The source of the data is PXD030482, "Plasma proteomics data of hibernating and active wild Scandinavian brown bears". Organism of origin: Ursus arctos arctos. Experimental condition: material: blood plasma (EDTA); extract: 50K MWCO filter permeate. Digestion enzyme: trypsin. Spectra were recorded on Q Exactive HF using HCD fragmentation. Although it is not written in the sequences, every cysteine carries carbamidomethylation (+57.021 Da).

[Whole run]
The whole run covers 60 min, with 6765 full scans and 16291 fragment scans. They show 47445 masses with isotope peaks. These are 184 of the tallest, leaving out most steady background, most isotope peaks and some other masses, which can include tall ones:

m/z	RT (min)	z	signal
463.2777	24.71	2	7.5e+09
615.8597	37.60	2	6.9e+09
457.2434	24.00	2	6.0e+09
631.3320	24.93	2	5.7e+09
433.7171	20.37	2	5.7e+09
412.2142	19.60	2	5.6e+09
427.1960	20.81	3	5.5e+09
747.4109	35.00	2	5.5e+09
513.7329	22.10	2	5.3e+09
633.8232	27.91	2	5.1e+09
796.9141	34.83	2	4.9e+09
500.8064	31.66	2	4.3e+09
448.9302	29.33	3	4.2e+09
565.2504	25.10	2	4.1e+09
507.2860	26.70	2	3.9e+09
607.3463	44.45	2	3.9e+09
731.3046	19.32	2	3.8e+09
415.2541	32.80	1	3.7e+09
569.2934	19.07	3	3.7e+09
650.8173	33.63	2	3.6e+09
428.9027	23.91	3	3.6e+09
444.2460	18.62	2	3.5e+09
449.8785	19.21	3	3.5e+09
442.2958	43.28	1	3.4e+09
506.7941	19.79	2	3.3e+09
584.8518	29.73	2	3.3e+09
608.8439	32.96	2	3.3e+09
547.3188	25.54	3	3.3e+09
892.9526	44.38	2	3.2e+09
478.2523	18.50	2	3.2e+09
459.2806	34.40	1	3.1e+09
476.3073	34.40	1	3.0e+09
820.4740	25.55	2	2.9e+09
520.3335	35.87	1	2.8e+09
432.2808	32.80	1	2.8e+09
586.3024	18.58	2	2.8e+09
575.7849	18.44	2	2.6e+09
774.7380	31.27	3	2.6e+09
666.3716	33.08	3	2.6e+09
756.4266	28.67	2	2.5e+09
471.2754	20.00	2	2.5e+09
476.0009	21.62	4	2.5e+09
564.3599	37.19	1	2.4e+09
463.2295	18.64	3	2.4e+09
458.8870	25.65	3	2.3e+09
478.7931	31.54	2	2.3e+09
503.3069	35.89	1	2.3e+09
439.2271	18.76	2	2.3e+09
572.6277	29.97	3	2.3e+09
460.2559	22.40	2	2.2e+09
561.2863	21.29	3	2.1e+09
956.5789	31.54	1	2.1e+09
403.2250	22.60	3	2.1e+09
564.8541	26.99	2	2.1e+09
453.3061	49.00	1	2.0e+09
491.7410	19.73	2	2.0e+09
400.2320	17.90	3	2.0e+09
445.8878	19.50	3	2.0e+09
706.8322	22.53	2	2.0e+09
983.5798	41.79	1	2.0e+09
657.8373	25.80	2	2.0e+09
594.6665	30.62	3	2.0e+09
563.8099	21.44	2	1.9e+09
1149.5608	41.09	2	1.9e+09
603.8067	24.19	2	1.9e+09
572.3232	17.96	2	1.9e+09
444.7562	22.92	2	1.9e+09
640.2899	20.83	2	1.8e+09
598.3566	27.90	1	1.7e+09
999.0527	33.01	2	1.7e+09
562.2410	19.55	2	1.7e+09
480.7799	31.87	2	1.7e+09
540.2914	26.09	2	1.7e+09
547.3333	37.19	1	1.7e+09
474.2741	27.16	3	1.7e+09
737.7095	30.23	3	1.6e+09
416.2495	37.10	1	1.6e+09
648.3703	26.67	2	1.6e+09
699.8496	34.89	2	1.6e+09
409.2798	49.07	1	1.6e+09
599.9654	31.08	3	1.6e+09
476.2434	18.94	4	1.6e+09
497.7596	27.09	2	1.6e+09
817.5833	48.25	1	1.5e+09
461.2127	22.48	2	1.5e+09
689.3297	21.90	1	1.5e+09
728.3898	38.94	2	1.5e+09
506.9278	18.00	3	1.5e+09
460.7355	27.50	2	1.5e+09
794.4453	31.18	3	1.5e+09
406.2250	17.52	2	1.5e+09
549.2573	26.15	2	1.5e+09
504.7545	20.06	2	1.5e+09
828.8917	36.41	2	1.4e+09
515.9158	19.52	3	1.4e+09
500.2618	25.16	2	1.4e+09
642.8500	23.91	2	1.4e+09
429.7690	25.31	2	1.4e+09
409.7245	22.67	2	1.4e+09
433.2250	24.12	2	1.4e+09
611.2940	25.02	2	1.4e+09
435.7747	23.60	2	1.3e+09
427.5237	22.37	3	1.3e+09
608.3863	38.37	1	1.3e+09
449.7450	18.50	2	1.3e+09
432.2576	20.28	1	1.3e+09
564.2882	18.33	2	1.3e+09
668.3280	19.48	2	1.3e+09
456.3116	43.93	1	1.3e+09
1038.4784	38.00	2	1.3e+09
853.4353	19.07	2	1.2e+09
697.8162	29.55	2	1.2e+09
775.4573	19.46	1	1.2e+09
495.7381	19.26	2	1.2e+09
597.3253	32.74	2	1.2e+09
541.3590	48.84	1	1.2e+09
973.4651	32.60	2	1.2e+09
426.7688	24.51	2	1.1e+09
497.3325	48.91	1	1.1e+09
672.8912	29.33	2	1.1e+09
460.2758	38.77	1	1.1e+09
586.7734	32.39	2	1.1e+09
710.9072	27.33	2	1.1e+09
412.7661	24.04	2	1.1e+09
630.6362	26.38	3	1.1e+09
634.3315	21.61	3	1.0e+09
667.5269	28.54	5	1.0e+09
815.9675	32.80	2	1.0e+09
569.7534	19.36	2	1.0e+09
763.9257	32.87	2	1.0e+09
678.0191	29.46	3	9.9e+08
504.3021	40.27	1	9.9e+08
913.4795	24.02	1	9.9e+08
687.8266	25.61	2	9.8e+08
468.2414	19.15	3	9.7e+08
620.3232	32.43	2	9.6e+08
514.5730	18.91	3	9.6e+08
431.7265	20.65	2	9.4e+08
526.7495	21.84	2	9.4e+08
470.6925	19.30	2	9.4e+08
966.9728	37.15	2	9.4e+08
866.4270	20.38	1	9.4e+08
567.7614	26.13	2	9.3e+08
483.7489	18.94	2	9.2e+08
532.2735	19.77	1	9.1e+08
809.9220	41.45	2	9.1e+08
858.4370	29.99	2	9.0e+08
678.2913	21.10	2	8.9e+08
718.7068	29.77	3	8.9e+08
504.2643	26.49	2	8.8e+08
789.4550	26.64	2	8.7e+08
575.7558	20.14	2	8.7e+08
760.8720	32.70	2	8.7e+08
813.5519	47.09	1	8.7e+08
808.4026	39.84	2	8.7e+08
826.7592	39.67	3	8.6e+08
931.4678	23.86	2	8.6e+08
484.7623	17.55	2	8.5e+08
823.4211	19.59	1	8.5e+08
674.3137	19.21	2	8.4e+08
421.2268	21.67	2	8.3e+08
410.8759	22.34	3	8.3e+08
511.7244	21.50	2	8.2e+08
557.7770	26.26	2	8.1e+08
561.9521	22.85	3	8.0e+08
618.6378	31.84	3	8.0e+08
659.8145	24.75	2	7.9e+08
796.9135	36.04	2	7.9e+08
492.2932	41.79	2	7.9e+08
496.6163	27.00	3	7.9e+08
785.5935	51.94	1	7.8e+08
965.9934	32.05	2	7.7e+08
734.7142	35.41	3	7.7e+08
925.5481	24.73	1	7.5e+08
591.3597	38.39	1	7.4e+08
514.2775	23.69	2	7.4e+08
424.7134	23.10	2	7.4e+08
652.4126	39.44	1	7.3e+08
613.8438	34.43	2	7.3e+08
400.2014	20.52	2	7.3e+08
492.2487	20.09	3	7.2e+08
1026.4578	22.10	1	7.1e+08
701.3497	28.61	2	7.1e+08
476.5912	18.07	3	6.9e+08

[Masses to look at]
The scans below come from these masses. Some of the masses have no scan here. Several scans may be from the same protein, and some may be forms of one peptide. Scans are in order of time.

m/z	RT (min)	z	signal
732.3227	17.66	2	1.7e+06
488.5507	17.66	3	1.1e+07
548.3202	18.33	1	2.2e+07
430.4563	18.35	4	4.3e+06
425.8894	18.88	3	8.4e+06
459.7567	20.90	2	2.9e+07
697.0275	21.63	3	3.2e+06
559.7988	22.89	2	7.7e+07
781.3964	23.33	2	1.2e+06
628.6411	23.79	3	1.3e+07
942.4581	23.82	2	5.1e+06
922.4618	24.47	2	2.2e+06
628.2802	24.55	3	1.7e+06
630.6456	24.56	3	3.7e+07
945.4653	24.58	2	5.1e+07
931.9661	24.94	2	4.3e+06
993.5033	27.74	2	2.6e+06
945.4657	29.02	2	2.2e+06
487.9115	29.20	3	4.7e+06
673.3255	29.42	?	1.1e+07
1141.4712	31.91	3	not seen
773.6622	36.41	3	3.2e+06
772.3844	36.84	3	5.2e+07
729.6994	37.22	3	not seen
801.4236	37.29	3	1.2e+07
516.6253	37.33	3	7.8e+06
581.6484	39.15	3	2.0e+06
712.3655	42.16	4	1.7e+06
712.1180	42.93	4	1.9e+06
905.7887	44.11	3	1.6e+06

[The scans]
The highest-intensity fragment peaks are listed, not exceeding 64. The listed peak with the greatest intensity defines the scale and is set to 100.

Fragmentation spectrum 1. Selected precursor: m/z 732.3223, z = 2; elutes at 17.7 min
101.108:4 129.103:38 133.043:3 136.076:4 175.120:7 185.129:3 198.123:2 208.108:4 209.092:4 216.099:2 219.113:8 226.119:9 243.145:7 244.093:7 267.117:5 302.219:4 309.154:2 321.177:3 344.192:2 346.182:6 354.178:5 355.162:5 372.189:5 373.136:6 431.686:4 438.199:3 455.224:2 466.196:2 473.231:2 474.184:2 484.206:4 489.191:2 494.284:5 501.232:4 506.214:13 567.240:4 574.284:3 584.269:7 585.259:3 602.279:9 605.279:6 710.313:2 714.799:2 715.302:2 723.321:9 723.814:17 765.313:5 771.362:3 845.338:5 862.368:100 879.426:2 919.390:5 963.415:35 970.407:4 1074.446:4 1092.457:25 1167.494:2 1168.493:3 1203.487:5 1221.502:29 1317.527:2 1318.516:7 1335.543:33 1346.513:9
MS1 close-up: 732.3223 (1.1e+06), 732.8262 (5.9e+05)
First choice: KNEETPCVCGNR, probability 99%
Source protein: Pregnancy zone protein-like (LOC103669182, A0A8M1H324, Ursus maritimus)
Annotation:
- 101.108: a1
- 133.043: Imm-C(cam)
- 175.120: y1
- 216.099: int(NE-CO)
- 226.119: b2-NH3
- 243.145: b2
- 244.093: int(NE)
- 344.192: a3
- 346.182: y3
- 354.178: b3-H2O
- 355.162: b3-NH3
- 372.189: b3
- 373.136: int(NEE)
- 431.686: y7(2+)
- 474.184: int(NEET)
- 484.206: b4-NH3
- 489.191: y4-NH3
- 501.232: b4
- 506.214: y4
- 574.284: a5
- 584.269: b5-H2O
- 602.279: b5
- 605.279: y5
- 723.321: precursor-H2O(2+)
- 723.814: precursor-NH3(2+)
- 765.313: y6
- 845.338: y7-NH3
- 862.368: y7
- 963.415: y8
- 1074.446: y9-H2O
- 1092.457: y9
- 1203.487: y10-H2O
- 1221.502: y10
- 1317.527: y11-H2O
- 1318.516: y11-NH3
- 1335.543: y11

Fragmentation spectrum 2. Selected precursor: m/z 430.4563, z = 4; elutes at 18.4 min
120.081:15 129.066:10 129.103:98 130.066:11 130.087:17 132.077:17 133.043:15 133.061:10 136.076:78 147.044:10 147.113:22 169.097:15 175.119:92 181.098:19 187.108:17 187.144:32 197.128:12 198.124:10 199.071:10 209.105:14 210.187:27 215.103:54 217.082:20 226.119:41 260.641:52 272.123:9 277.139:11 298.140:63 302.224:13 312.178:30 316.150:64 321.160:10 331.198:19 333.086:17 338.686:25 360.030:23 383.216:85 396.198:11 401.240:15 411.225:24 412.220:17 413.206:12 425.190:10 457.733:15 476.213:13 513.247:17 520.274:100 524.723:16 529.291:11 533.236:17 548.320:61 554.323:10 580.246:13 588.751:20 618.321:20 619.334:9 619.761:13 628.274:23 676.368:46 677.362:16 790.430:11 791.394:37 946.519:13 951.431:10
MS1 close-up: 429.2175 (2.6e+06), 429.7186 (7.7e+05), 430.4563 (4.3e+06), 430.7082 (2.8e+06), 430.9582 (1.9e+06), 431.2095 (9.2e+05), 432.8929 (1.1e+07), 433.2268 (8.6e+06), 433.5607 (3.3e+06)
First choice: VDTLPQNCDGVHAHR, probability 99%
Source protein: Pregnancy zone protein-like (LOC103669182, A0A8M1H324, Ursus maritimus)
Annotation:
- 133.043: Imm-C(cam)
- 175.119: y1
- 187.108: a2
- 198.124: int(PQ-CO)
- 199.071: int(DT-H2O)
- 209.105: int(HA)
- 215.103: b2
- 217.082: int(DT)
- 226.119: int(PQ)
- 260.641: y4(2+)
- 272.123: int(DGV)
- 298.140: b3-H2O
- 312.178: y2
- 316.150: b3
- 333.086: int(CDG)
- 338.686: y6(2+)
- 383.216: y3
- 396.198: y7(2+)
- 411.225: b4-H2O
- 476.213: y8(2+)
- 520.274: y4
- 524.723: y9-NH3(2+)
- 533.236: y9(2+)
- 588.751: y10-NH3(2+)
- 619.334: y5
- 676.368: y6
- 791.394: y7
- 951.431: y8

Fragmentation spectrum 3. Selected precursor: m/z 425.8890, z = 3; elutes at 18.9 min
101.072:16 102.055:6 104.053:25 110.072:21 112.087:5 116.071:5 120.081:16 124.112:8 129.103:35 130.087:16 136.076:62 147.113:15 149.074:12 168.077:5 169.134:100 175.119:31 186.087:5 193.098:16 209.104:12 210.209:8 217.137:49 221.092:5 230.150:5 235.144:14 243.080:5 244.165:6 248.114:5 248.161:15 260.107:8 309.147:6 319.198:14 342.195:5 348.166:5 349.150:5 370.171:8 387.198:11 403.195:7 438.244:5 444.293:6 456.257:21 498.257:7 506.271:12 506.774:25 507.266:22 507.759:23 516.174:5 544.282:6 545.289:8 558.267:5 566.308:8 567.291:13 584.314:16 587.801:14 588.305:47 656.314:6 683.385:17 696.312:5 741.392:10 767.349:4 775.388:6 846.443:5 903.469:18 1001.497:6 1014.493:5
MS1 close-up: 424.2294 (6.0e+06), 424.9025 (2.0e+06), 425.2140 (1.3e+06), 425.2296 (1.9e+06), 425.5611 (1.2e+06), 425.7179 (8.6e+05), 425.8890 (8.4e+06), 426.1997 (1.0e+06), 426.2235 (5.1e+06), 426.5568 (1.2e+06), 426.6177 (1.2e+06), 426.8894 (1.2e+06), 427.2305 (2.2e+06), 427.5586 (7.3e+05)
First choice: LMQGYVQHATK, probability 99%
Source protein: Apolipoprotein C-III (APOC3, A0A452S109, Ursus americanus)
Annotation:
- 101.072: Imm-Q
- 104.053: Imm-M
- 110.072: Imm-H
- 116.071: y2-NH3(2+)
- 129.103: y1-H2O
- 130.087: y1-NH3
- 136.076: Imm-Y
- 147.113: y1
- 186.087: int(QG)
- 193.098: int(GY-CO)
- 209.104: int(HA)
- 217.137: a2
- 221.092: int(GY)
- 230.150: y2-H2O
- 248.161: y2
- 260.107: int(MQ)
- 319.198: y3
- 342.195: y6(2+)
- 349.150: int(QGY)
- 438.244: y4-H2O
- 456.257: y4
- 507.266: y9-H2O(2+)
- 507.759: y9-NH3(2+)
- 566.308: y5-H2O
- 567.291: y5-NH3
- 584.314: y5
- 683.385: y6
- 846.443: y7
- 903.469: y8
- 1014.493: y9-NH3

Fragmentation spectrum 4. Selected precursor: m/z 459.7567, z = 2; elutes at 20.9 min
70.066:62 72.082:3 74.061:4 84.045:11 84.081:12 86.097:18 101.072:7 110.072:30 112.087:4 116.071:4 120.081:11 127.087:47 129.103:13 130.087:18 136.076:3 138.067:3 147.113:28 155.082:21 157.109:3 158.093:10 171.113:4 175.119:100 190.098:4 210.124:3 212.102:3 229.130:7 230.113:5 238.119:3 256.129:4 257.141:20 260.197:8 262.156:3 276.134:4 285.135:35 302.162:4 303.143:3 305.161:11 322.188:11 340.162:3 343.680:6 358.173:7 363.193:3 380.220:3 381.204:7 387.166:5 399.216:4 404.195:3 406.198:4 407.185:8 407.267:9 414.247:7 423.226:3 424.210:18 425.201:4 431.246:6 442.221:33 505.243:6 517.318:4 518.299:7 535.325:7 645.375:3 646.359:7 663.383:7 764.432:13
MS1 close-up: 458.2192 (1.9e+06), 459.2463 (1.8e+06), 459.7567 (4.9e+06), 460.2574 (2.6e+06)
First choice: GPTQQFIK, probability 99%
Source protein: Pregnancy zone protein-like (LOC103669182, A0A8M1H324, Ursus maritimus)
Annotation:
- 70.066: Imm-P
- 74.061: Imm-T
- 84.045: Imm-Q-NH3
- 84.081: Imm-K-NH3
- 86.097: Imm-L/I
- 101.072: Imm-Q
- 120.081: Imm-F
- 127.087: a2
- 129.103: y1-H2O
- 130.087: y1-NH3
- 147.113: y1
- 155.082: b2
- 238.119: b3-H2O
- 256.129: b3
- 260.197: y2
- 340.162: int(TQQ-H2O)
- 358.173: int(TQQ)
- 404.195: int(QQF)
- 407.267: y3
- 431.246: y7(2+)
- 505.243: int(TQQF)
- 517.318: y4-H2O
- 518.299: y4-NH3
- 535.325: y4
- 646.359: y5-NH3
- 663.383: y5
- 764.432: y6

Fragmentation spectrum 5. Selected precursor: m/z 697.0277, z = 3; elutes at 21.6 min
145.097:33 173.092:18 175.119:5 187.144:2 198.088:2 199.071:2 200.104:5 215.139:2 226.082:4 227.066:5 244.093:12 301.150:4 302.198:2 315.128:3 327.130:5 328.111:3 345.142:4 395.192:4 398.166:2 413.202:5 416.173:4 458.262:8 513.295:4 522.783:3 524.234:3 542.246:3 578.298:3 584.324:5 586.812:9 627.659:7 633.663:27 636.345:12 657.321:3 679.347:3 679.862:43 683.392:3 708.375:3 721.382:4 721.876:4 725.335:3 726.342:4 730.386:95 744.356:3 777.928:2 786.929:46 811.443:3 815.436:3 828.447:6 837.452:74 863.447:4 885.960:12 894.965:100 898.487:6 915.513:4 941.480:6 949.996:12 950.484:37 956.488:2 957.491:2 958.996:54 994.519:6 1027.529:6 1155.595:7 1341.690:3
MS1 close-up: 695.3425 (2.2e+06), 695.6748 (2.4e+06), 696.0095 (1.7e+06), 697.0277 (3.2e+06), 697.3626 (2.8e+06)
First choice: TAQDTLTSVQESQVAQRAR, probability 99%
Source protein: Apolipoprotein C-III (APOC3, A0A452S109, Ursus americanus)
Annotation:
- 145.097: a2
- 173.092: b2
- 175.119: y1
- 187.144: int(TL-CO)
- 200.104: int(AQ)
- 215.139: int(TL)
- 244.093: int(QD)
- 301.150: b3
- 315.128: int(AQD)
- 327.130: int(QDT-H2O)
- 345.142: int(QDT)
- 398.166: b4-H2O
- 458.262: y8(2+)
- 513.295: y4-NH3
- 522.783: y9(2+)
- 578.298: y10-NH3(2+)
- 584.324: y5-NH3
- 586.812: y10(2+)
- 636.345: y11(2+)
- 679.862: y12(2+)
- 683.392: y6-NH3
- 721.382: y13-H2O(2+)
- 721.876: y13-NH3(2+)
- 730.386: y13(2+)
- 777.928: y14-H2O(2+)
- 786.929: y14(2+)
- 828.447: y15-H2O(2+)
- 837.452: y15(2+)
- 885.960: y16-H2O(2+)
- 894.965: y16(2+)
- 898.487: y8-NH3
- 915.513: y8
- 949.996: y17-H2O(2+)
- 950.484: y17-NH3(2+)
- 958.996: y17(2+)
- 994.519: y18(2+)
- 1027.529: y9-NH3
- 1155.595: y10-NH3
- 1341.690: y12-NH3

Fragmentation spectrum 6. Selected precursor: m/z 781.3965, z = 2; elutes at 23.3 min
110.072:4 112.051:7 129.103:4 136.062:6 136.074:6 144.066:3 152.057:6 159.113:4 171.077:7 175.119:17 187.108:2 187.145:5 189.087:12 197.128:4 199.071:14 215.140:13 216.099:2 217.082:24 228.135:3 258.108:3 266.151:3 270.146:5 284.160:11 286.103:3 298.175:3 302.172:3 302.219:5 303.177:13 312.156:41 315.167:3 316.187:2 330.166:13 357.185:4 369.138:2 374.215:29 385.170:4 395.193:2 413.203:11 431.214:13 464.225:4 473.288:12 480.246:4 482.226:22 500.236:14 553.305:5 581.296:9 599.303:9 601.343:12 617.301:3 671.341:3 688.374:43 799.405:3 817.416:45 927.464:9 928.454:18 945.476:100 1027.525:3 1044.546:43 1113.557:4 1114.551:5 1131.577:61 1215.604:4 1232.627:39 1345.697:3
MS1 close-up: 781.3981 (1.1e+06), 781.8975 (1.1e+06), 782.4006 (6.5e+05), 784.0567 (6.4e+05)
First choice: DTLTSVQESQVAQR, probability 99%
Source protein: Apolipoprotein C-III (APOC3, A0A452S109, Ursus americanus)
Annotation:
- 159.113: int(SV-CO)
- 175.119: y1
- 187.108: int(SV)
- 187.145: int(TL-CO)
- 189.087: a2
- 197.128: int(TL-H2O)
- 199.071: b2-H2O
- 215.140: int(TL)
- 216.099: int(SQ)
- 217.082: b2
- 228.135: int(VQ)
- 258.108: int(QE)
- 298.175: int(TLT-H2O)
- 302.172: a3
- 303.177: y2
- 312.156: b3-H2O
- 315.167: int(SVQ)
- 316.187: int(TLT)
- 330.166: b3
- 357.185: y3-NH3
- 374.215: y3
- 413.203: b4-H2O
- 431.214: b4
- 473.288: y4
- 500.236: b5-H2O
- 599.303: b6-H2O
- 601.343: y5
- 671.341: y6-NH3
- 688.374: y6
- 799.405: y7-H2O
- 817.416: y7
- 927.464: y8-H2O
- 928.454: y8-NH3
- 945.476: y8
- 1027.525: y9-NH3
- 1044.546: y9
- 1113.557: y10-H2O
- 1114.551: y10-NH3
- 1131.577: y10
- 1215.604: y11-NH3
- 1232.627: y11
- 1345.697: y12

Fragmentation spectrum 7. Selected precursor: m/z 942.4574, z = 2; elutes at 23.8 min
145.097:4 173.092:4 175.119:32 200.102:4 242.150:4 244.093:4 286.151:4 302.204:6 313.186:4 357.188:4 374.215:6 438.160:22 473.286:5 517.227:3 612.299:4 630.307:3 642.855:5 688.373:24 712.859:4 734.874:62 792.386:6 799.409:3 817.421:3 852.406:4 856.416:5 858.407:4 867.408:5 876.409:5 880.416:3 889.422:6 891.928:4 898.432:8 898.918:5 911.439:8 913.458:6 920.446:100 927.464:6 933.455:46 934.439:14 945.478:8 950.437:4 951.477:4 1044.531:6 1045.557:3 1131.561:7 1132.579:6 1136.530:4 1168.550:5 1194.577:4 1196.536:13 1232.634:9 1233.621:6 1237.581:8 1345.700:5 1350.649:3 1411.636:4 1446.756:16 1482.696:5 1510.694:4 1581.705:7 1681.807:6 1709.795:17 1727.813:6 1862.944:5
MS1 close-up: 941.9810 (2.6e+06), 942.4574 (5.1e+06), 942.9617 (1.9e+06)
Compared with scan 5, the neutral mass is about 205.16 Da lighter. Shared peaks include that scan's b2 and y1. Moved by the same mass, divided by the ion's charge: scan 5's y16(2+) to 792.386 (y14(2+) here), y17(2+) to 856.416 (y15(2+) here), y18(2+) to 891.928 (y16(2+) here).
First choice: TAQDTLTSVQESQVAQR + a sodium ion in place of a proton (+21.982 Da) (site open), probability 90%
Source protein: Apolipoprotein C-III (APOC3, A0A452S109, Ursus americanus)
Annotation:
- 145.097: a2
- 173.092: b2
- 175.119: y1
- 200.102: int(AQ)
- 286.151: y2-NH3
- 357.188: y3-NH3
- 374.215: y3
- 438.160: b4
- 473.286: y4
- 688.373: y6
- 792.386: y14(2+)
- 799.409: y7-H2O
- 817.421: y7
- 856.416: y15(2+)
- 891.928: y16(2+)
- 927.464: y8-H2O
- 933.455: precursor-H2O(2+)
- 945.478: y8
- 1044.531: y9
- 1131.561: y10
- 1168.550: a11
- 1196.536: b11
- 1232.634: y11
- 1345.700: y12
- 1411.636: b13
- 1446.756: y13
- 1482.696: a14
- 1510.694: b14
- 1581.705: b15
- 1681.807: a16
- 1709.795: b16

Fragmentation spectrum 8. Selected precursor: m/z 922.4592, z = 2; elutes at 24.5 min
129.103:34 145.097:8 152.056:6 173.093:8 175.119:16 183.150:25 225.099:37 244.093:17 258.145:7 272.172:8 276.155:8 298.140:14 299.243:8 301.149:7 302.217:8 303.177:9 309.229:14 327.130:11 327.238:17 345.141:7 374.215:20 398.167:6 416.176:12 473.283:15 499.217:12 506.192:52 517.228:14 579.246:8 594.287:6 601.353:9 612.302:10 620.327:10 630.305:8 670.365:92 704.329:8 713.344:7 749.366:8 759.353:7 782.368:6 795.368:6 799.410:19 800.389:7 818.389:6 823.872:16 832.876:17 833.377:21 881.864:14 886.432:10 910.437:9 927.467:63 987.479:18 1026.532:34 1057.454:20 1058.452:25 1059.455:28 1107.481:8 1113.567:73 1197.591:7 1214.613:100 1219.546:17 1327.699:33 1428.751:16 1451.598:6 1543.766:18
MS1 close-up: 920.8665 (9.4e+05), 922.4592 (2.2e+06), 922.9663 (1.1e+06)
Relative to scan 7, the neutral mass is about 40.00 Da lighter. Recurring here: that scan's b2, y1, y3 and y4.
First choice: TAQDTLTSVQES[-18.0106]QVAQR, probability 90%
Source protein: Apolipoprotein C-III (APOC3, A0A452S109, Ursus americanus)
Annotation:
- 145.097: a2
- 173.093: b2
- 175.119: y1
- 244.093: int(QD)
- 301.149: b3
- 303.177: y2
- 327.130: int(QES[-18.0106])
- 345.141: int(QDT)
- 374.215: y3
- 398.167: b4-H2O
- 416.176: b4
- 473.283: y4
- 499.217: b5-H2O
- 517.228: b5
- 612.302: b6-H2O
- 630.305: b6
- 670.365: y6
- 713.344: b7-H2O
- 799.410: y7
- 800.389: b8-H2O
- 818.389: b8
- 910.437: y8-NH3
- 927.467: y8
- 1026.532: y9
- 1113.567: y10
- 1197.591: y11-NH3
- 1214.613: y11
- 1327.699: y12
- 1428.751: y13
- 1543.766: y14

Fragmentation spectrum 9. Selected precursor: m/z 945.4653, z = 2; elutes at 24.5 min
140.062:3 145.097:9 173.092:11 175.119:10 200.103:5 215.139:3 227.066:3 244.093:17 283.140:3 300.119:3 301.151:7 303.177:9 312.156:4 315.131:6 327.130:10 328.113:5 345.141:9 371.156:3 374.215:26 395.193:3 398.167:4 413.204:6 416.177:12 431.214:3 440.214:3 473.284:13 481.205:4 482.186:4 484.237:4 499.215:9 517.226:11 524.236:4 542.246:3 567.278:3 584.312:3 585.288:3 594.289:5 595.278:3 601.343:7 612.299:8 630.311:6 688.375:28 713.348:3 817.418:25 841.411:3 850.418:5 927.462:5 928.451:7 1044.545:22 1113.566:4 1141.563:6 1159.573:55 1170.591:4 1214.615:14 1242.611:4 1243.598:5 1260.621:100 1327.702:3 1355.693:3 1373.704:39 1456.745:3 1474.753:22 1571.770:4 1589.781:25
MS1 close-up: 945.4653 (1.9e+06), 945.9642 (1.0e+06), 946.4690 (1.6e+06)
Against scan 7, this peptide measures about 6.02 Da heavier. Recurring here: scan 7's b2, y1, y3, y4, y6, y7 and y9.
First choice: TAQDTLTS[+27.9949]VQESQVAQR, probability 90%
Source protein: Apolipoprotein C-III (APOC3, A0A452S109, Ursus americanus)
Annotation:
- 145.097: a2
- 173.092: b2
- 175.119: y1
- 200.103: int(AQ)
- 215.139: int(TL)
- 244.093: int(QD)
- 283.140: b3-H2O
- 301.151: b3
- 303.177: y2
- 315.131: int(AQD)
- 327.130: int(QDT-H2O)
- 345.141: int(QDT)
- 374.215: y3
- 398.167: b4-H2O
- 416.177: b4
- 431.214: int(DTLT)
- 473.284: y4
- 499.215: b5-H2O
- 517.226: b5
- 584.312: y5-NH3
- 601.343: y5
- 612.299: b6-H2O
- 630.311: b6
- 688.375: y6
- 713.348: b7-H2O
- 817.418: y7
- 850.418: y15-H2O(2+)
- 927.462: y8-H2O
- 928.451: y8-NH3
- 1044.545: y9
- 1141.563: y10-H2O
- 1159.573: y10
- 1242.611: y11-H2O
- 1243.598: y11-NH3
- 1260.621: y11
- 1355.693: y12-H2O
- 1373.704: y12
- 1456.745: y13-H2O
- 1474.753: y13
- 1571.770: y14-H2O
- 1589.781: y14

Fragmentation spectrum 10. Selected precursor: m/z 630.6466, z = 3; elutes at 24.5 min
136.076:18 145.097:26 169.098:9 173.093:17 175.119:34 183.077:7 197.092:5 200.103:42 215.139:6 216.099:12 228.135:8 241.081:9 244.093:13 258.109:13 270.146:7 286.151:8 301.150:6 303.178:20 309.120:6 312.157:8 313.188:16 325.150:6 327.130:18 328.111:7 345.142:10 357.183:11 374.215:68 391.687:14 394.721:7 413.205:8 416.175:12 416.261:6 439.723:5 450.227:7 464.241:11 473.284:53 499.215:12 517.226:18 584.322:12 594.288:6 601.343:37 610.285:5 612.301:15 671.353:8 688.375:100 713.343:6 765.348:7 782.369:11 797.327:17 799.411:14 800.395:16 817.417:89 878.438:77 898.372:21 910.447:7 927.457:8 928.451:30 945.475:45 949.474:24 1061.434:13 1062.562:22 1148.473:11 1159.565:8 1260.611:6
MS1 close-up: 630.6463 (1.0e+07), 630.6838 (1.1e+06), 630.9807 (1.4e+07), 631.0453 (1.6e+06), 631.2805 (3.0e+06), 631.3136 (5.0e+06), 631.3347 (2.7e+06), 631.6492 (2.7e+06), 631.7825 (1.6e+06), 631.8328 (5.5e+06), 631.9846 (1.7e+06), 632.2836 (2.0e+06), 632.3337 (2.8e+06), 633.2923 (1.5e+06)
The same neutral mass as scan 9, in a different charge state and at about the same time. Recurring here: that scan's y2, y3, y4, y5, y6, y7, y10 and y11.
First choice: TAQDTLTS[+27.9949]VQESQVAQR, probability 85% or another sequence or form, probability 15%
Source protein: Apolipoprotein C-III (APOC3, A0A452S109, Ursus americanus)
Annotation:
- 145.097: a2
- 173.093: b2
- 175.119: y1
- 200.103: int(AQ)
- 215.139: int(TL)
- 216.099: int(SQ)
- 228.135: int(VQ)
- 244.093: int(QD)
- 258.109: int(QE)
- 286.151: y2-NH3
- 301.150: b3
- 303.178: y2
- 327.130: int(QDT-H2O)
- 345.142: int(QDT)
- 374.215: y3
- 416.175: b4
- 464.241: y8-H2O(2+)
- 473.284: y4
- 499.215: b5-H2O
- 517.226: b5
- 584.322: y5-NH3
- 601.343: y5
- 612.301: b6-H2O
- 671.353: y6-NH3
- 688.375: y6
- 713.343: b7-H2O
- 799.411: y7-H2O
- 800.395: y7-NH3
- 817.417: y7
- 928.451: y8-NH3
- 945.475: y8
- 1159.565: y10
- 1260.611: y11

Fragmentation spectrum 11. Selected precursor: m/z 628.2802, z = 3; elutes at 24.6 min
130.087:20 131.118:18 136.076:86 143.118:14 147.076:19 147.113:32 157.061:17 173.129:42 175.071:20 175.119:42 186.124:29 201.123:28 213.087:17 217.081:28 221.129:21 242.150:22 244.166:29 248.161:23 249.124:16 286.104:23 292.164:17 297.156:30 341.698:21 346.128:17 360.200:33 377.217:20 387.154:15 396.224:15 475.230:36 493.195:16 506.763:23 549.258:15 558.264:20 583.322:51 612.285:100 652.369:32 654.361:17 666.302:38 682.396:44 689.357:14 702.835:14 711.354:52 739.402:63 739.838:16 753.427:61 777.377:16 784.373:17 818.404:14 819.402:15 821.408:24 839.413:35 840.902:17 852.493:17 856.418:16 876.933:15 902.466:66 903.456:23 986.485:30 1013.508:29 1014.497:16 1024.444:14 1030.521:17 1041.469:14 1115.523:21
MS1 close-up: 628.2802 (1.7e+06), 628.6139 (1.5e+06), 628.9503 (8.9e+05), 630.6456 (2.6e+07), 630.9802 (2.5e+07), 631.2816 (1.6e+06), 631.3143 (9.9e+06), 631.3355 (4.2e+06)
First choice: SSETFSEEFQVHDANR, probability 99%
Source protein: Pregnancy zone protein-like (LOC103669182, A0A8M1H324, Ursus maritimus)
Annotation:
- 147.076: a2
- 157.061: b2-H2O
- 175.071: b2
- 175.119: y1
- 286.104: b3-H2O
- 360.200: y3
- 387.154: b4-H2O
- 475.230: y4
- 493.195: int(FSEE)
- 549.258: y9-H2O(2+)
- 558.264: y9(2+)
- 612.285: y5
- 666.302: y11(2+)
- 711.354: y6
- 739.838: y12(2+)
- 821.408: y7-H2O
- 839.413: y7
- 986.485: y8
- 1115.523: y9

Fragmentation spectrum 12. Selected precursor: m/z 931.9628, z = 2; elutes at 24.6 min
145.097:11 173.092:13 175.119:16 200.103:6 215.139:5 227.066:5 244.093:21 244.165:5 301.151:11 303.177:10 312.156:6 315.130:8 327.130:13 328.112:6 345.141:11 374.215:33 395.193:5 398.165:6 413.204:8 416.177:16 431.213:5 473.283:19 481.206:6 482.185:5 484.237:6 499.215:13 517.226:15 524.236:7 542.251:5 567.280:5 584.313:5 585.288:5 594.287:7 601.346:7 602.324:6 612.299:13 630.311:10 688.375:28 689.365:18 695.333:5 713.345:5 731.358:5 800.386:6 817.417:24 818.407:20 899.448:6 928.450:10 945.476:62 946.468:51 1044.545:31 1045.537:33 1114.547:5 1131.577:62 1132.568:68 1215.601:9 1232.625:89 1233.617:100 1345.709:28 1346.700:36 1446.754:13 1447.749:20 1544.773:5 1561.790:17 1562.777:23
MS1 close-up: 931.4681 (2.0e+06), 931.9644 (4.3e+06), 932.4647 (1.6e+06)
First choice: TAQDTLTSVQESQVAQR isolated at M+1, probability 90%
Source protein: Apolipoprotein C-III (APOC3, A0A452S109, Ursus americanus)
Annotation:
- 145.097: a2
- 173.092: b2
- 175.119: y1
- 200.103: int(AQ)
- 215.139: int(TL)
- 244.093: int(QD)
- 301.151: b3
- 303.177: y2
- 315.130: int(AQD)
- 327.130: int(QDT-H2O)
- 345.141: int(QDT)
- 374.215: y3
- 398.165: b4-H2O
- 416.177: b4
- 431.213: int(DTLT)
- 473.283: y4
- 499.215: b5-H2O
- 517.226: b5
- 584.313: y5-NH3
- 601.346: y5
- 612.299: b6-H2O
- 630.311: b6
- 688.375: y6
- 713.345: b7-H2O
- 731.358: b7
- 800.386: b8-H2O
- 817.417: y7
- 899.448: b9-H2O
- 928.450: y8-NH3
- 945.476: y8
- 1044.545: y9
- 1114.547: y10-NH3
- 1131.577: y10
- 1215.601: y11-NH3
- 1232.625: y11
- 1345.709: y12
- 1346.700: y12+i
- 1446.754: y13
- 1447.749: y13+i
- 1561.790: y14

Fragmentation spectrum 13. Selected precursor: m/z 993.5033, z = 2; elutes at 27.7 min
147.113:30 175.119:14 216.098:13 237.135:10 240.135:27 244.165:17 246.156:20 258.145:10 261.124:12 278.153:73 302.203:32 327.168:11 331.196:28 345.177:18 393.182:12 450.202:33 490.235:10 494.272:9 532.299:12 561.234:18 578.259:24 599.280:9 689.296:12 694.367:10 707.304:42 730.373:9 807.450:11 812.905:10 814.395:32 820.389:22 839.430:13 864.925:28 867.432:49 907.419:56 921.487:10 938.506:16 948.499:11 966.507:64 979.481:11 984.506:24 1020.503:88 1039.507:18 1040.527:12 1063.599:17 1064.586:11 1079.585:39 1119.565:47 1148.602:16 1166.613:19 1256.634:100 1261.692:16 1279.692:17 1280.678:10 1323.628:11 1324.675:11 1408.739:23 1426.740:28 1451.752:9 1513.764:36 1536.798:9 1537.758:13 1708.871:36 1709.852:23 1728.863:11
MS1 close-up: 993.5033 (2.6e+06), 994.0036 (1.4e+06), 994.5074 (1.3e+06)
First choice: GSISQSGIHVLSIEQGDMK, probability 99%
Source protein: Pregnancy zone protein-like (LOC103669182, A0A8M1H324, Ursus maritimus)
Annotation:
- 147.113: y1
- 216.098: int(SQ)
- 237.135: int(HV)
- 240.135: b3-H2O
- 258.145: b3
- 261.124: y2-NH3
- 278.153: y2
- 327.168: b4-H2O
- 345.177: b4
- 393.182: y3
- 450.202: y4
- 561.234: y5-NH3
- 578.259: y5
- 599.280: b7-H2O
- 689.296: y6-H2O
- 707.304: y6
- 730.373: b8
- 812.905: y15-NH3(2+)
- 820.389: y7
- 864.925: y16(2+)
- 867.432: b9
- 907.419: y8
- 921.487: y17(2+)
- 938.506: a10
- 948.499: b10-H2O
- 966.507: b10
- 984.506: precursor-H2O(2+)
- 1020.503: y9
- 1079.585: b11
- 1119.565: y10
- 1148.602: b12-H2O
- 1166.613: b12
- 1256.634: y11
- 1261.692: b13-H2O
- 1279.692: b13
- 1408.739: b14
- 1426.740: y13
- 1513.764: y14
- 1536.798: b15
- 1708.871: b17
- 1728.863: y16

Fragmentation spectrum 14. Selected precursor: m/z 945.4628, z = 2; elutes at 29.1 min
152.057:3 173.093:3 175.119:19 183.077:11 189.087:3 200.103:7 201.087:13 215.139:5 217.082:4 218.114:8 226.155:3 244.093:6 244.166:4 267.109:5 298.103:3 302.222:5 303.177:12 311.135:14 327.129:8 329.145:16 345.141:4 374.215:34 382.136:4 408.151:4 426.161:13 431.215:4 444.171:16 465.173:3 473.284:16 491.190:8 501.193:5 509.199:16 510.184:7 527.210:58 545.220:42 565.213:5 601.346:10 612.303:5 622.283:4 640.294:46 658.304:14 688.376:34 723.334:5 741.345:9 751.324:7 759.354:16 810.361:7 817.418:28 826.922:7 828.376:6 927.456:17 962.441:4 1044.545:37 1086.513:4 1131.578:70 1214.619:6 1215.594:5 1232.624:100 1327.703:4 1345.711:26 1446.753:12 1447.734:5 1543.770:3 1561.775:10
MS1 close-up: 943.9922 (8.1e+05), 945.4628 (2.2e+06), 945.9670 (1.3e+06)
Same precursor as scan 9, but 5 min later. A modification may sit on another residue here, which would move the fragments between the two sites. Shared peaks include scan 9's y1, y2, y3, y4, y5, y6, y7 and y9.
First choice: [+27.9949]-TAQDTLTSVQESQVAQR, probability 70% or T[+27.9949]AQDTLTSVQESQVAQR, probability 20%
The peaks do not settle the modification site.
Source protein: Apolipoprotein C-III (APOC3, A0A452S109, Ursus americanus)
Annotation, assuming the first:
- 173.093: a2
- 175.119: y1
- 183.077: b2-H2O
- 189.087: int(TS)
- 200.103: int(AQ)
- 201.087: b2
- 215.139: int(TL)
- 217.082: int(DT)
- 244.093: int(QD)
- 303.177: y2
- 311.135: b3-H2O
- 327.129: int(QDT-H2O)
- 329.145: b3
- 345.141: int(QDT)
- 374.215: y3
- 426.161: b4-H2O
- 431.215: int(DTLT)
- 444.171: b4
- 473.284: y4
- 527.210: b5-H2O
- 545.220: b5
- 601.346: y5
- 640.294: b6-H2O
- 658.304: b6
- 688.376: y6
- 741.345: b7-H2O
- 759.354: b7
- 817.418: y7
- 828.376: b8-H2O
- 1044.545: y9
- 1131.578: y10
- 1214.619: y11-H2O
- 1215.594: y11-NH3
- 1232.624: y11
- 1327.703: y12-H2O
- 1345.711: y12
- 1446.753: y13
- 1543.770: y14-H2O
- 1561.775: y14

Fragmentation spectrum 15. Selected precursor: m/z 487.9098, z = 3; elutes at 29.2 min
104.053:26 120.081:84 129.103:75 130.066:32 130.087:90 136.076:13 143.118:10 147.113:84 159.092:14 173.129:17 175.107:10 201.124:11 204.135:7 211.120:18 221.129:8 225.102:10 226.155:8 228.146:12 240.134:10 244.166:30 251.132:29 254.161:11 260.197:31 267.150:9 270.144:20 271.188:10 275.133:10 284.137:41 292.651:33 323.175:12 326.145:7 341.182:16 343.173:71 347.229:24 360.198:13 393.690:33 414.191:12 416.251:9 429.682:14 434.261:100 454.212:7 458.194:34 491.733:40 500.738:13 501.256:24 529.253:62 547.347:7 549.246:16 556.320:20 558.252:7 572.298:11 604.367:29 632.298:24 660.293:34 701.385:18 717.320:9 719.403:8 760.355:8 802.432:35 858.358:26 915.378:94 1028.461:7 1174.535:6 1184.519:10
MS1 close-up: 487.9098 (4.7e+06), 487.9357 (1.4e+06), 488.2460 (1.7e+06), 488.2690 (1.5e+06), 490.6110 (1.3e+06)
First choice: ARDWMTD[-18.0106]GISSLK, probability 45% or ARDWMT[-18.0106]DGISSLK, probability 45%
The peaks do not settle the modification site.
Source protein: Apolipoprotein C-III (APOC3, A0A452S109, Ursus americanus)
Annotation, assuming the first:
- 104.053: Imm-M
- 129.103: y1-H2O
- 130.087: y1-NH3
- 147.113: y1
- 159.092: Imm-W
- 173.129: int(IS-CO)
- 201.124: int(IS)
- 211.120: b2-NH3
- 228.146: b2
- 260.197: y2
- 326.145: b3-NH3
- 343.173: b3
- 347.229: y3
- 416.251: y4-H2O
- 429.682: b7(2+)
- 434.261: y4
- 458.194: b8(2+)
- 501.256: a4
- 529.253: b4
- 547.347: y5
- 549.246: b10-H2O(2+)
- 558.252: b10(2+)
- 604.367: y6
- 632.298: a5
- 660.293: b5
- 701.385: y7
- 802.432: y8
- 858.358: b7
- 915.378: b8
- 1028.461: b9
- 1184.519: b11-H2O

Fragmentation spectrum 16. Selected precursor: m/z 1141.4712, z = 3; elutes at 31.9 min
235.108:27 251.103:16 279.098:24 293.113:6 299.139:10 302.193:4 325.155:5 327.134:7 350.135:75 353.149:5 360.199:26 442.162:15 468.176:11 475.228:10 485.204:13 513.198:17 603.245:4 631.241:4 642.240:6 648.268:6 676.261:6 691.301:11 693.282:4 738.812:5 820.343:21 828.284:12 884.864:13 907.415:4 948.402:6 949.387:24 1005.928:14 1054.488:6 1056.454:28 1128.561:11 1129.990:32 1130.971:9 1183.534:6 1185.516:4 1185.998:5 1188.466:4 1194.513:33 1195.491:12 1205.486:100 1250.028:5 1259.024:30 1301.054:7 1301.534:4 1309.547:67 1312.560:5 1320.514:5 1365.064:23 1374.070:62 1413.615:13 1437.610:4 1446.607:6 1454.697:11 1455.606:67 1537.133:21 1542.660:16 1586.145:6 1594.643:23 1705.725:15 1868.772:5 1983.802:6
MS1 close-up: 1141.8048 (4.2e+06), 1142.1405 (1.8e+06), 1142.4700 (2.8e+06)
First choice: AYDYYETEEFTIEEYRDPCGAESEDRNA, probability 99%
Source protein: Pregnancy zone protein-like (LOC103669182, A0A8M1H324, Ursus maritimus)
Annotation:
- 235.108: b2
- 251.103: int(YD-CO)
- 279.098: int(YD)
- 293.113: int(YE)
- 299.139: int(YY-CO)
- 327.134: int(YY)
- 350.135: b3
- 360.199: y3
- 442.162: int(YDY)
- 475.228: y4
- 485.204: a4
- 513.198: b4
- 603.245: y11(2+)
- 648.268: a5
- 676.261: b5
- 691.301: y6
- 738.812: y13(2+)
- 820.343: y7
- 884.864: y15(2+)
- 948.402: y9
- 949.387: y16(2+)
- 1005.928: y17(2+)
- 1056.454: y18(2+)
- 1129.990: y19(2+)
- 1185.998: y20-NH3(2+)
- 1188.466: y11-NH3
- 1194.513: y20(2+)
- 1205.486: y11
- 1250.028: y21-H2O(2+)
- 1259.024: y21(2+)
- 1309.547: y22(2+)
- 1320.514: y12
- 1365.064: y23-H2O(2+)
- 1374.070: y23(2+)
- 1446.607: y24-H2O(2+)
- 1455.606: y24(2+)
- 1537.133: y25(2+)
- 1586.145: y26-NH3(2+)
- 1594.643: y26(2+)

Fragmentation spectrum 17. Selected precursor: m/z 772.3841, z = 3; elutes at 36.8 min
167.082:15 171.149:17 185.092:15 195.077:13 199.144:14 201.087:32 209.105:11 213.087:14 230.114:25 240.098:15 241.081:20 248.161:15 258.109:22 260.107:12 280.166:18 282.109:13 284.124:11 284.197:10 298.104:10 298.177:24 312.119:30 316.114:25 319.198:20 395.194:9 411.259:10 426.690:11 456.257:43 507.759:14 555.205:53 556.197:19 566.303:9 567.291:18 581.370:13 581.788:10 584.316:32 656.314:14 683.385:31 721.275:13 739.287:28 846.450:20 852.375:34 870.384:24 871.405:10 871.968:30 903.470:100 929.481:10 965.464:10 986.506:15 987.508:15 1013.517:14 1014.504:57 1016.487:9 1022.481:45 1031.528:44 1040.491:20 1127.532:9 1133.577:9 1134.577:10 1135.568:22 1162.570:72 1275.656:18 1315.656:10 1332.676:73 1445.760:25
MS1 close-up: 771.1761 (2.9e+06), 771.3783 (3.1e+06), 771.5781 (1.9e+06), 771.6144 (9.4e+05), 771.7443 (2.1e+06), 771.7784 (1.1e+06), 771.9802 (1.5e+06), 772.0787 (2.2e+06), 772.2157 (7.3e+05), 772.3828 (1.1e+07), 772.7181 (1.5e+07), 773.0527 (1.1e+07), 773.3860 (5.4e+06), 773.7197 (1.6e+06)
Compared with scan 3, this peptide measures about 1039.49 Da heavier. The peaks in common include scan 3's y2, y3, y4, y5, y6, y7 and y8.
First choice: QEAEDPSLLGLMQGYVQHATK, probability 99%
Source protein: Apolipoprotein C-III (APOC3, A0A452S109, Ursus americanus)
Annotation:
- 167.082: int(PS-H2O)
- 185.092: int(PS)
- 201.087: int(EA)
- 209.105: int(HA)
- 213.087: int(DP)
- 230.114: a2
- 240.098: b2-H2O
- 241.081: b2-NH3
- 248.161: y2
- 258.109: b2
- 260.107: int(MQ)
- 280.166: int(PSL-H2O)
- 284.197: int(LLG)
- 298.104: int(AED-H2O)
- 298.177: int(PSL)
- 312.119: b3-NH3
- 316.114: int(AED)
- 319.198: y3
- 411.259: int(PSLL)
- 456.257: y4
- 507.759: y9-NH3(2+)
- 555.205: b5-H2O
- 566.303: y5-H2O
- 567.291: y5-NH3
- 581.370: int(PSLLGL)
- 581.788: y10(2+)
- 584.316: y5
- 683.385: y6
- 739.287: b7-H2O
- 846.450: y7
- 852.375: b8-H2O
- 870.384: b8
- 871.968: y16(2+)
- 903.470: y8
- 929.481: y17(2+)
- 965.464: b9-H2O
- 1013.517: y9-H2O
- 1014.504: y9-NH3
- 1022.481: b10-H2O
- 1031.528: y9
- 1040.491: b10
- 1135.568: b11-H2O
- 1162.570: y10
- 1275.656: y11
- 1315.656: y12-NH3
- 1332.676: y12
- 1445.760: y13

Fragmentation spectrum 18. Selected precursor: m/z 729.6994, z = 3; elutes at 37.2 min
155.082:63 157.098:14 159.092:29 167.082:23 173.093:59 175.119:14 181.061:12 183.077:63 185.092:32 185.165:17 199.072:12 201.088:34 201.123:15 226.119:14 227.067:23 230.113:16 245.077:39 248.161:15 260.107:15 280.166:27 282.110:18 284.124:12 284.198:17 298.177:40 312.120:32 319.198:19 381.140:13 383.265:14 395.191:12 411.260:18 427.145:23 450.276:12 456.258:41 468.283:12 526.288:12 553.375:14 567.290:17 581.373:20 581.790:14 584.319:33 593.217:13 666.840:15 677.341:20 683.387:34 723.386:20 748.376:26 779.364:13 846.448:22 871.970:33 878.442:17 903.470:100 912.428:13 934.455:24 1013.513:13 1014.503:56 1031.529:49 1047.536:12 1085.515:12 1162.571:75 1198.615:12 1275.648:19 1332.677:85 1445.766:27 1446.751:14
Against scan 17, this peptide measures about 128.05 Da lighter. The peaks in common include scan 17's y8, y9, y10, y10(2+), y11, y12, y13 and y16(2+). Shifted by that mass: that scan's b10 to 912.428 (b9 here).
First choice: EAEDPSLLGLMQGYVQHATK, probability 99%
Source protein: Apolipoprotein C-III (APOC3, A0A452S109, Ursus americanus)
Annotation:
- 157.098: int(PS-CO)
- 167.082: int(PS-H2O)
- 173.093: a2
- 183.077: b2-H2O
- 185.092: int(PS)
- 201.088: b2
- 201.123: int(SL)
- 227.067: int(ED-H2O)
- 245.077: int(ED)
- 248.161: y2
- 260.107: int(MQ)
- 280.166: int(PSL-H2O)
- 284.198: int(LLG)
- 298.177: int(PSL)
- 312.120: b3-H2O
- 319.198: y3
- 411.260: int(PSLL)
- 427.145: b4-H2O
- 456.258: y4
- 468.283: int(PSLLG)
- 567.290: y5-NH3
- 581.790: y10(2+)
- 584.319: y5
- 666.840: y12(2+)
- 683.387: y6
- 723.386: y13(2+)
- 846.448: y7
- 871.970: y16(2+)
- 903.470: y8
- 912.428: b9
- 1013.513: y9-H2O
- 1014.503: y9-NH3
- 1031.529: y9
- 1162.571: y10
- 1275.648: y11
- 1332.677: y12
- 1445.766: y13

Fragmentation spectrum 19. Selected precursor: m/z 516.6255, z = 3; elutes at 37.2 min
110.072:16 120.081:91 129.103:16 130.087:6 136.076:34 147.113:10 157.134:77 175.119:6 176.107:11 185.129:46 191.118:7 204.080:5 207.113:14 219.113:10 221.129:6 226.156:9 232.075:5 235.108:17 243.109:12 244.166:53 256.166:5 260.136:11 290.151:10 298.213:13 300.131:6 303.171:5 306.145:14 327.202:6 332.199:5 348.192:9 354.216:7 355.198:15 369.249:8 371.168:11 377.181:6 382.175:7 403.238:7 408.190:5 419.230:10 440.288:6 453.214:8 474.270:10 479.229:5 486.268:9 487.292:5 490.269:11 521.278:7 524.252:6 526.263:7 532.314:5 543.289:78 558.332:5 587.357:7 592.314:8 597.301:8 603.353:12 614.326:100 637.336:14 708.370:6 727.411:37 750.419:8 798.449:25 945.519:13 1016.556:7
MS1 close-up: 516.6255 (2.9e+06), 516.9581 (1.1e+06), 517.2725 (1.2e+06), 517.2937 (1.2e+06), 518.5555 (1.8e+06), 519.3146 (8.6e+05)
First choice: ALLAYAFALAGNQPK, probability 99%
Source protein: Pregnancy zone protein-like (LOC103669182, A0A8M1H324, Ursus maritimus)
Annotation:
- 120.081: Imm-F
- 129.103: y1-H2O
- 130.087: y1-NH3
- 136.076: Imm-Y
- 147.113: y1
- 157.134: a2
- 185.129: b2
- 191.118: int(AF-CO)
- 207.113: int(AY-CO)
- 219.113: int(AF)
- 226.156: y2-H2O
- 235.108: int(AY)
- 243.109: int(NQ)
- 244.166: y2
- 256.166: int(ALA)
- 290.151: int(AFA)
- 298.213: b3
- 300.131: int(GNQ)
- 306.145: int(AYA)
- 332.199: int(FAL)
- 348.192: int(LAY)
- 354.216: y3-H2O
- 355.198: y3-NH3
- 369.249: b4
- 371.168: int(AGNQ)
- 382.175: int(YAF)
- 403.238: int(AFAL)
- 419.230: int(LAYA)
- 453.214: int(AYAF)
- 486.268: y4
- 526.263: y5-NH3
- 532.314: b5
- 543.289: y5
- 597.301: y6-NH3
- 603.353: b6
- 614.326: y6
- 727.411: y7
- 750.419: b7
- 798.449: y8
- 945.519: y9
- 1016.556: y10

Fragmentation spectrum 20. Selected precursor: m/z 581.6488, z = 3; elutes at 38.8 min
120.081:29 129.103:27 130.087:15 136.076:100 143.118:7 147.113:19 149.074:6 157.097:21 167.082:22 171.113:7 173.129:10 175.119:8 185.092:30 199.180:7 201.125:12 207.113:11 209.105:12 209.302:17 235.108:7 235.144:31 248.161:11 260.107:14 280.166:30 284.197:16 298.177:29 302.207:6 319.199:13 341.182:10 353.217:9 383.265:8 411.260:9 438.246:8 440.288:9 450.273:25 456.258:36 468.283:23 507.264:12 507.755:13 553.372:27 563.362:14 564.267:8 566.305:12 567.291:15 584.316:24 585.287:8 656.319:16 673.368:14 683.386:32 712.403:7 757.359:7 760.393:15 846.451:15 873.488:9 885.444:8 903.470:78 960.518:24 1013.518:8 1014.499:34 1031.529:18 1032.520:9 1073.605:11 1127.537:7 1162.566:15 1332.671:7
Compared with scan 18, the neutral mass is about 444.15 Da lighter. The peaks in common include that scan's y4, y5, y6, y7, y8, y9, y10 and y12. Shifted by that mass: that scan's b9 to 468.283 (b5 here).
First choice: PSLLGLMQGYVQHATK, probability 99%
Source protein: Apolipoprotein C-III (APOC3, A0A452S109, Ursus americanus)
Annotation:
- 129.103: y1-H2O
- 130.087: y1-NH3
- 136.076: Imm-Y
- 143.118: int(LG-CO)
- 147.113: y1
- 157.097: a2
- 167.082: b2-H2O
- 171.113: int(LG)
- 173.129: int(SL-CO)
- 185.092: b2
- 201.125: int(SL)
- 209.105: int(HA)
- 248.161: y2
- 260.107: int(MQ)
- 280.166: b3-H2O
- 284.197: int(LLG)
- 298.177: b3
- 319.199: y3
- 383.265: a4
- 411.260: b4
- 438.246: y4-H2O
- 440.288: a5
- 450.273: b5-H2O
- 456.258: y4
- 468.283: b5
- 507.264: y9-H2O(2+)
- 507.755: y9-NH3(2+)
- 563.362: b6-H2O
- 566.305: y5-H2O
- 567.291: y5-NH3
- 584.316: y5
- 683.386: y6
- 712.403: b7
- 846.451: y7
- 903.470: y8
- 1013.518: y9-H2O
- 1014.499: y9-NH3
- 1031.529: y9
- 1162.566: y10
- 1332.671: y12

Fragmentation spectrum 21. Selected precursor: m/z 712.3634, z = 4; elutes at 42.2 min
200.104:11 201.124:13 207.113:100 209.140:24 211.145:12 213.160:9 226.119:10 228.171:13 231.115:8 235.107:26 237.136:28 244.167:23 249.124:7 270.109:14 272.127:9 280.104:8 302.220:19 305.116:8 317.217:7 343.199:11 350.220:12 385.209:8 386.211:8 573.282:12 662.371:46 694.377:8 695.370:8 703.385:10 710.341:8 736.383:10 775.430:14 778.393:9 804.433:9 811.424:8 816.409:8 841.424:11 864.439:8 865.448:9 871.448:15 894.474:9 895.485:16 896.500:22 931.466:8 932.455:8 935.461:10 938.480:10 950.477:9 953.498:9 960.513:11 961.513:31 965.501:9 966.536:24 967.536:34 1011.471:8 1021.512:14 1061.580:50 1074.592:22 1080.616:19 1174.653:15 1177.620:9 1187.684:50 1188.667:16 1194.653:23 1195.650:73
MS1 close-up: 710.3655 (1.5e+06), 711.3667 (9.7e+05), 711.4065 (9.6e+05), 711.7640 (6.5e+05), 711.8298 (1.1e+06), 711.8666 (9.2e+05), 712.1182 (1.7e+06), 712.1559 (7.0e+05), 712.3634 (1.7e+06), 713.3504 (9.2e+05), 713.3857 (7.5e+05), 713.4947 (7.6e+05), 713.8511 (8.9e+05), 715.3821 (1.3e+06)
First choice: SFAQAQ[+0.9840]SHIFVETSHITNALTWLSR isolated at M+1, probability 20% or SFAQ[+0.9840]AQSHIFVETSHITNALTWLSR isolated at M+1, probability 20% or SFAQAQSHIFVETSHITN[+0.9840]ALTWLSR isolated at M+1, probability 5% or another sequence or form, probability 55%
Source protein: Pregnancy zone protein-like (LOC103669182, A0A8M1H324, Ursus maritimus), if the peptide is right
Annotation, assuming the first:
- 207.113: a2
- 235.107: b2
- 662.371: y5
- 960.513: y8
- 961.513: y8+i
- 1061.580: y9
- 1174.653: y10

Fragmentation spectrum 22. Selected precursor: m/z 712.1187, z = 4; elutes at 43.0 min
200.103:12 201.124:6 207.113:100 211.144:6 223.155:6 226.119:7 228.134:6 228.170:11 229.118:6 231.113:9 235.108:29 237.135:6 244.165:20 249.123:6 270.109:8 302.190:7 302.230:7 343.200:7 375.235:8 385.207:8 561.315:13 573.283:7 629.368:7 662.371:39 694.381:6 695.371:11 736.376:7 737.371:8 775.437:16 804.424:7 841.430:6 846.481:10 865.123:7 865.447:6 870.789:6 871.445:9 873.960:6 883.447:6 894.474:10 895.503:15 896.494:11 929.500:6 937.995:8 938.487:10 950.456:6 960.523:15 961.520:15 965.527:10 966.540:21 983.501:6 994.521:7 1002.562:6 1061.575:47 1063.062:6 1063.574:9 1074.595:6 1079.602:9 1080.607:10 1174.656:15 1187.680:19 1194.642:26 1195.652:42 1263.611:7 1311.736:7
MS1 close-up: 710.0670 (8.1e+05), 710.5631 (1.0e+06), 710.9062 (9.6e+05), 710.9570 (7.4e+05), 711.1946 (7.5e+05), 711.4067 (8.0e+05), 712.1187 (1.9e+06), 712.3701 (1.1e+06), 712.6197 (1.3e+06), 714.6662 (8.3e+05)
First choice: SFAQAQSHIFVETSHITNALTWLSR isolated at M+1, probability 98%
Source protein: Pregnancy zone protein-like (LOC103669182, A0A8M1H324, Ursus maritimus)
Annotation:
- 200.103: int(AQ)
- 201.124: int(LS)
- 207.113: a2
- 229.118: int(VE)
- 235.108: b2
- 375.235: y3
- 561.315: y4
- 662.371: y5
- 775.437: y6
- 804.424: y21(3+)
- 846.481: y7
- 870.789: y23(3+)
- 883.447: b16-H2O(2+)
- 937.995: y16(2+)
- 960.523: y8
- 961.520: y8+i
- 994.521: y17(2+)
- 1061.575: y9
- 1063.062: y18(2+)
- 1174.656: y10
- 1311.736: y11

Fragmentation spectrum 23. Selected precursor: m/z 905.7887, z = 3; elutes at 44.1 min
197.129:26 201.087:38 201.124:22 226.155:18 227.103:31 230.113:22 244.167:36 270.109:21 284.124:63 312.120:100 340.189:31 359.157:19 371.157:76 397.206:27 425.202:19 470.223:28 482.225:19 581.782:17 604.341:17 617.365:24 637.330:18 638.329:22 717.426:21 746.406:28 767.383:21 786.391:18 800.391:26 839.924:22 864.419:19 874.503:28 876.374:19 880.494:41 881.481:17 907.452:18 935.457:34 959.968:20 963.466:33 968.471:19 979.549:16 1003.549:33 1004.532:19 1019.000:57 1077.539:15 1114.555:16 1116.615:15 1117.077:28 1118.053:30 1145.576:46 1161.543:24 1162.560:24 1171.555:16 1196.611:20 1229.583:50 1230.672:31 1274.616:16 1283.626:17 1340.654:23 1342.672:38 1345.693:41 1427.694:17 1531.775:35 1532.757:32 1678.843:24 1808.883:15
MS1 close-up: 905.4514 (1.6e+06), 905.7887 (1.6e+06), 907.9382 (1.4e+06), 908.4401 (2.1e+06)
First choice: LPEIPGEYSTTVSGSGCVYLQTSLR isolated at M+1, probability 90%
Source protein: Pregnancy zone protein-like (LOC103669182, A0A8M1H324, Ursus maritimus)
Annotation:
- 340.189: b3
- 604.341: y5
- 717.426: y6
- 880.494: y7
- 968.471: b9-H2O
- 979.549: y8
- 1196.611: y10
- 1283.626: y11
- 1340.654: y12
- 1427.694: y13

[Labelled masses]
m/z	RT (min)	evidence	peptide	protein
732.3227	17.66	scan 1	KNEETPCVCGNR	Pregnancy zone protein-like (A0A8M1H324)
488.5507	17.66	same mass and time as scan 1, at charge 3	KNEETPCVCGNR	Pregnancy zone protein-like (A0A8M1H324)
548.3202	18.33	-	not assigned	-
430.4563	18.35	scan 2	VDTLPQNCDGVHAHR	Pregnancy zone protein-like (A0A8M1H324)
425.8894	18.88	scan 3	LMQGYVQHATK	APOC3
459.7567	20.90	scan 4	GPTQQFIK	Pregnancy zone protein-like (A0A8M1H324)
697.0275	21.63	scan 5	TAQDTLTSVQESQVAQRAR	APOC3
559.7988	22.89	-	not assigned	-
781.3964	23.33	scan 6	DTLTSVQESQVAQR	APOC3
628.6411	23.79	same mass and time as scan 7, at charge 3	TAQDTLTSVQESQVAQR with a sodium ion in place of a proton (+21.982 Da); the site is not settled	APOC3
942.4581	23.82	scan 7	TAQDTLTSVQESQVAQR + a sodium ion in place of a proton (+21.982 Da) (site open)	APOC3
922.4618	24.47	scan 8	TAQDTLTSVQES[-18.0106]QVAQR	APOC3
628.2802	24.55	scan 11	SSETFSEEFQVHDANR	Pregnancy zone protein-like (A0A8M1H324)
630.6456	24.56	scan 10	TAQDTLTS[+27.9949]VQESQVAQR	APOC3
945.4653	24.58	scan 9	TAQDTLTS[+27.9949]VQESQVAQR	APOC3
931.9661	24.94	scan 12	TAQDTLTSVQESQVAQR isolated at M+1	APOC3
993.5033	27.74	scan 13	GSISQSGIHVLSIEQGDMK	Pregnancy zone protein-like (A0A8M1H324)
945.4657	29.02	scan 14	[+27.9949]-TAQDTLTSVQESQVAQR (site uncertain)	APOC3
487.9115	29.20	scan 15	ARDWMTD[-18.0106]GISSLK (site uncertain)	APOC3
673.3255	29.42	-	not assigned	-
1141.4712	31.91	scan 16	AYDYYETEEFTIEEYRDPCGAESEDRNA	Pregnancy zone protein-like (A0A8M1H324)
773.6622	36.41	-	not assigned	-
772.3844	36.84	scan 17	QEAEDPSLLGLMQGYVQHATK	APOC3
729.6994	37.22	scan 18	EAEDPSLLGLMQGYVQHATK	APOC3
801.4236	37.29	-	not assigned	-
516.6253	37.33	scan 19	ALLAYAFALAGNQPK	Pregnancy zone protein-like (A0A8M1H324)
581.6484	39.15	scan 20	PSLLGLMQGYVQHATK	APOC3
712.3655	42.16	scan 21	SFAQAQ[+0.9840]SHIFVETSHITNALTWLSR isolated at M+1 (only a guess)	Pregnancy zone protein-like (A0A8M1H324), if the peptide is right
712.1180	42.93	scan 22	SFAQAQSHIFVETSHITNALTWLSR isolated at M+1	Pregnancy zone protein-like (A0A8M1H324)
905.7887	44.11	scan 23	LPEIPGEYSTTVSGSGCVYLQTSLR isolated at M+1	Pregnancy zone protein-like (A0A8M1H324)

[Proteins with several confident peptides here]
- Scans 1, 2, 4, 11, 13, 16, 19, 22 and 23: 9 peptides of Pregnancy zone protein-like (LOC103669182, A0A8M1H324, Ursus maritimus). These scans cover residues 106-113, 501-519, 843-854, 1050-1074, 1149-1163, 1283-1298, 1306-1330, 1347-1361 and 1451-1478 of its 1478 residues. Scan 21 may belong here too.
- Scans 3, 5, 6, 7, 8, 9, 10, 12, 14, 15, 17, 18 and 20: 8 peptides of Apolipoprotein C-III (APOC3, A0A452S109, Ursus americanus). These scans cover residues 21-71 of its 100 residues.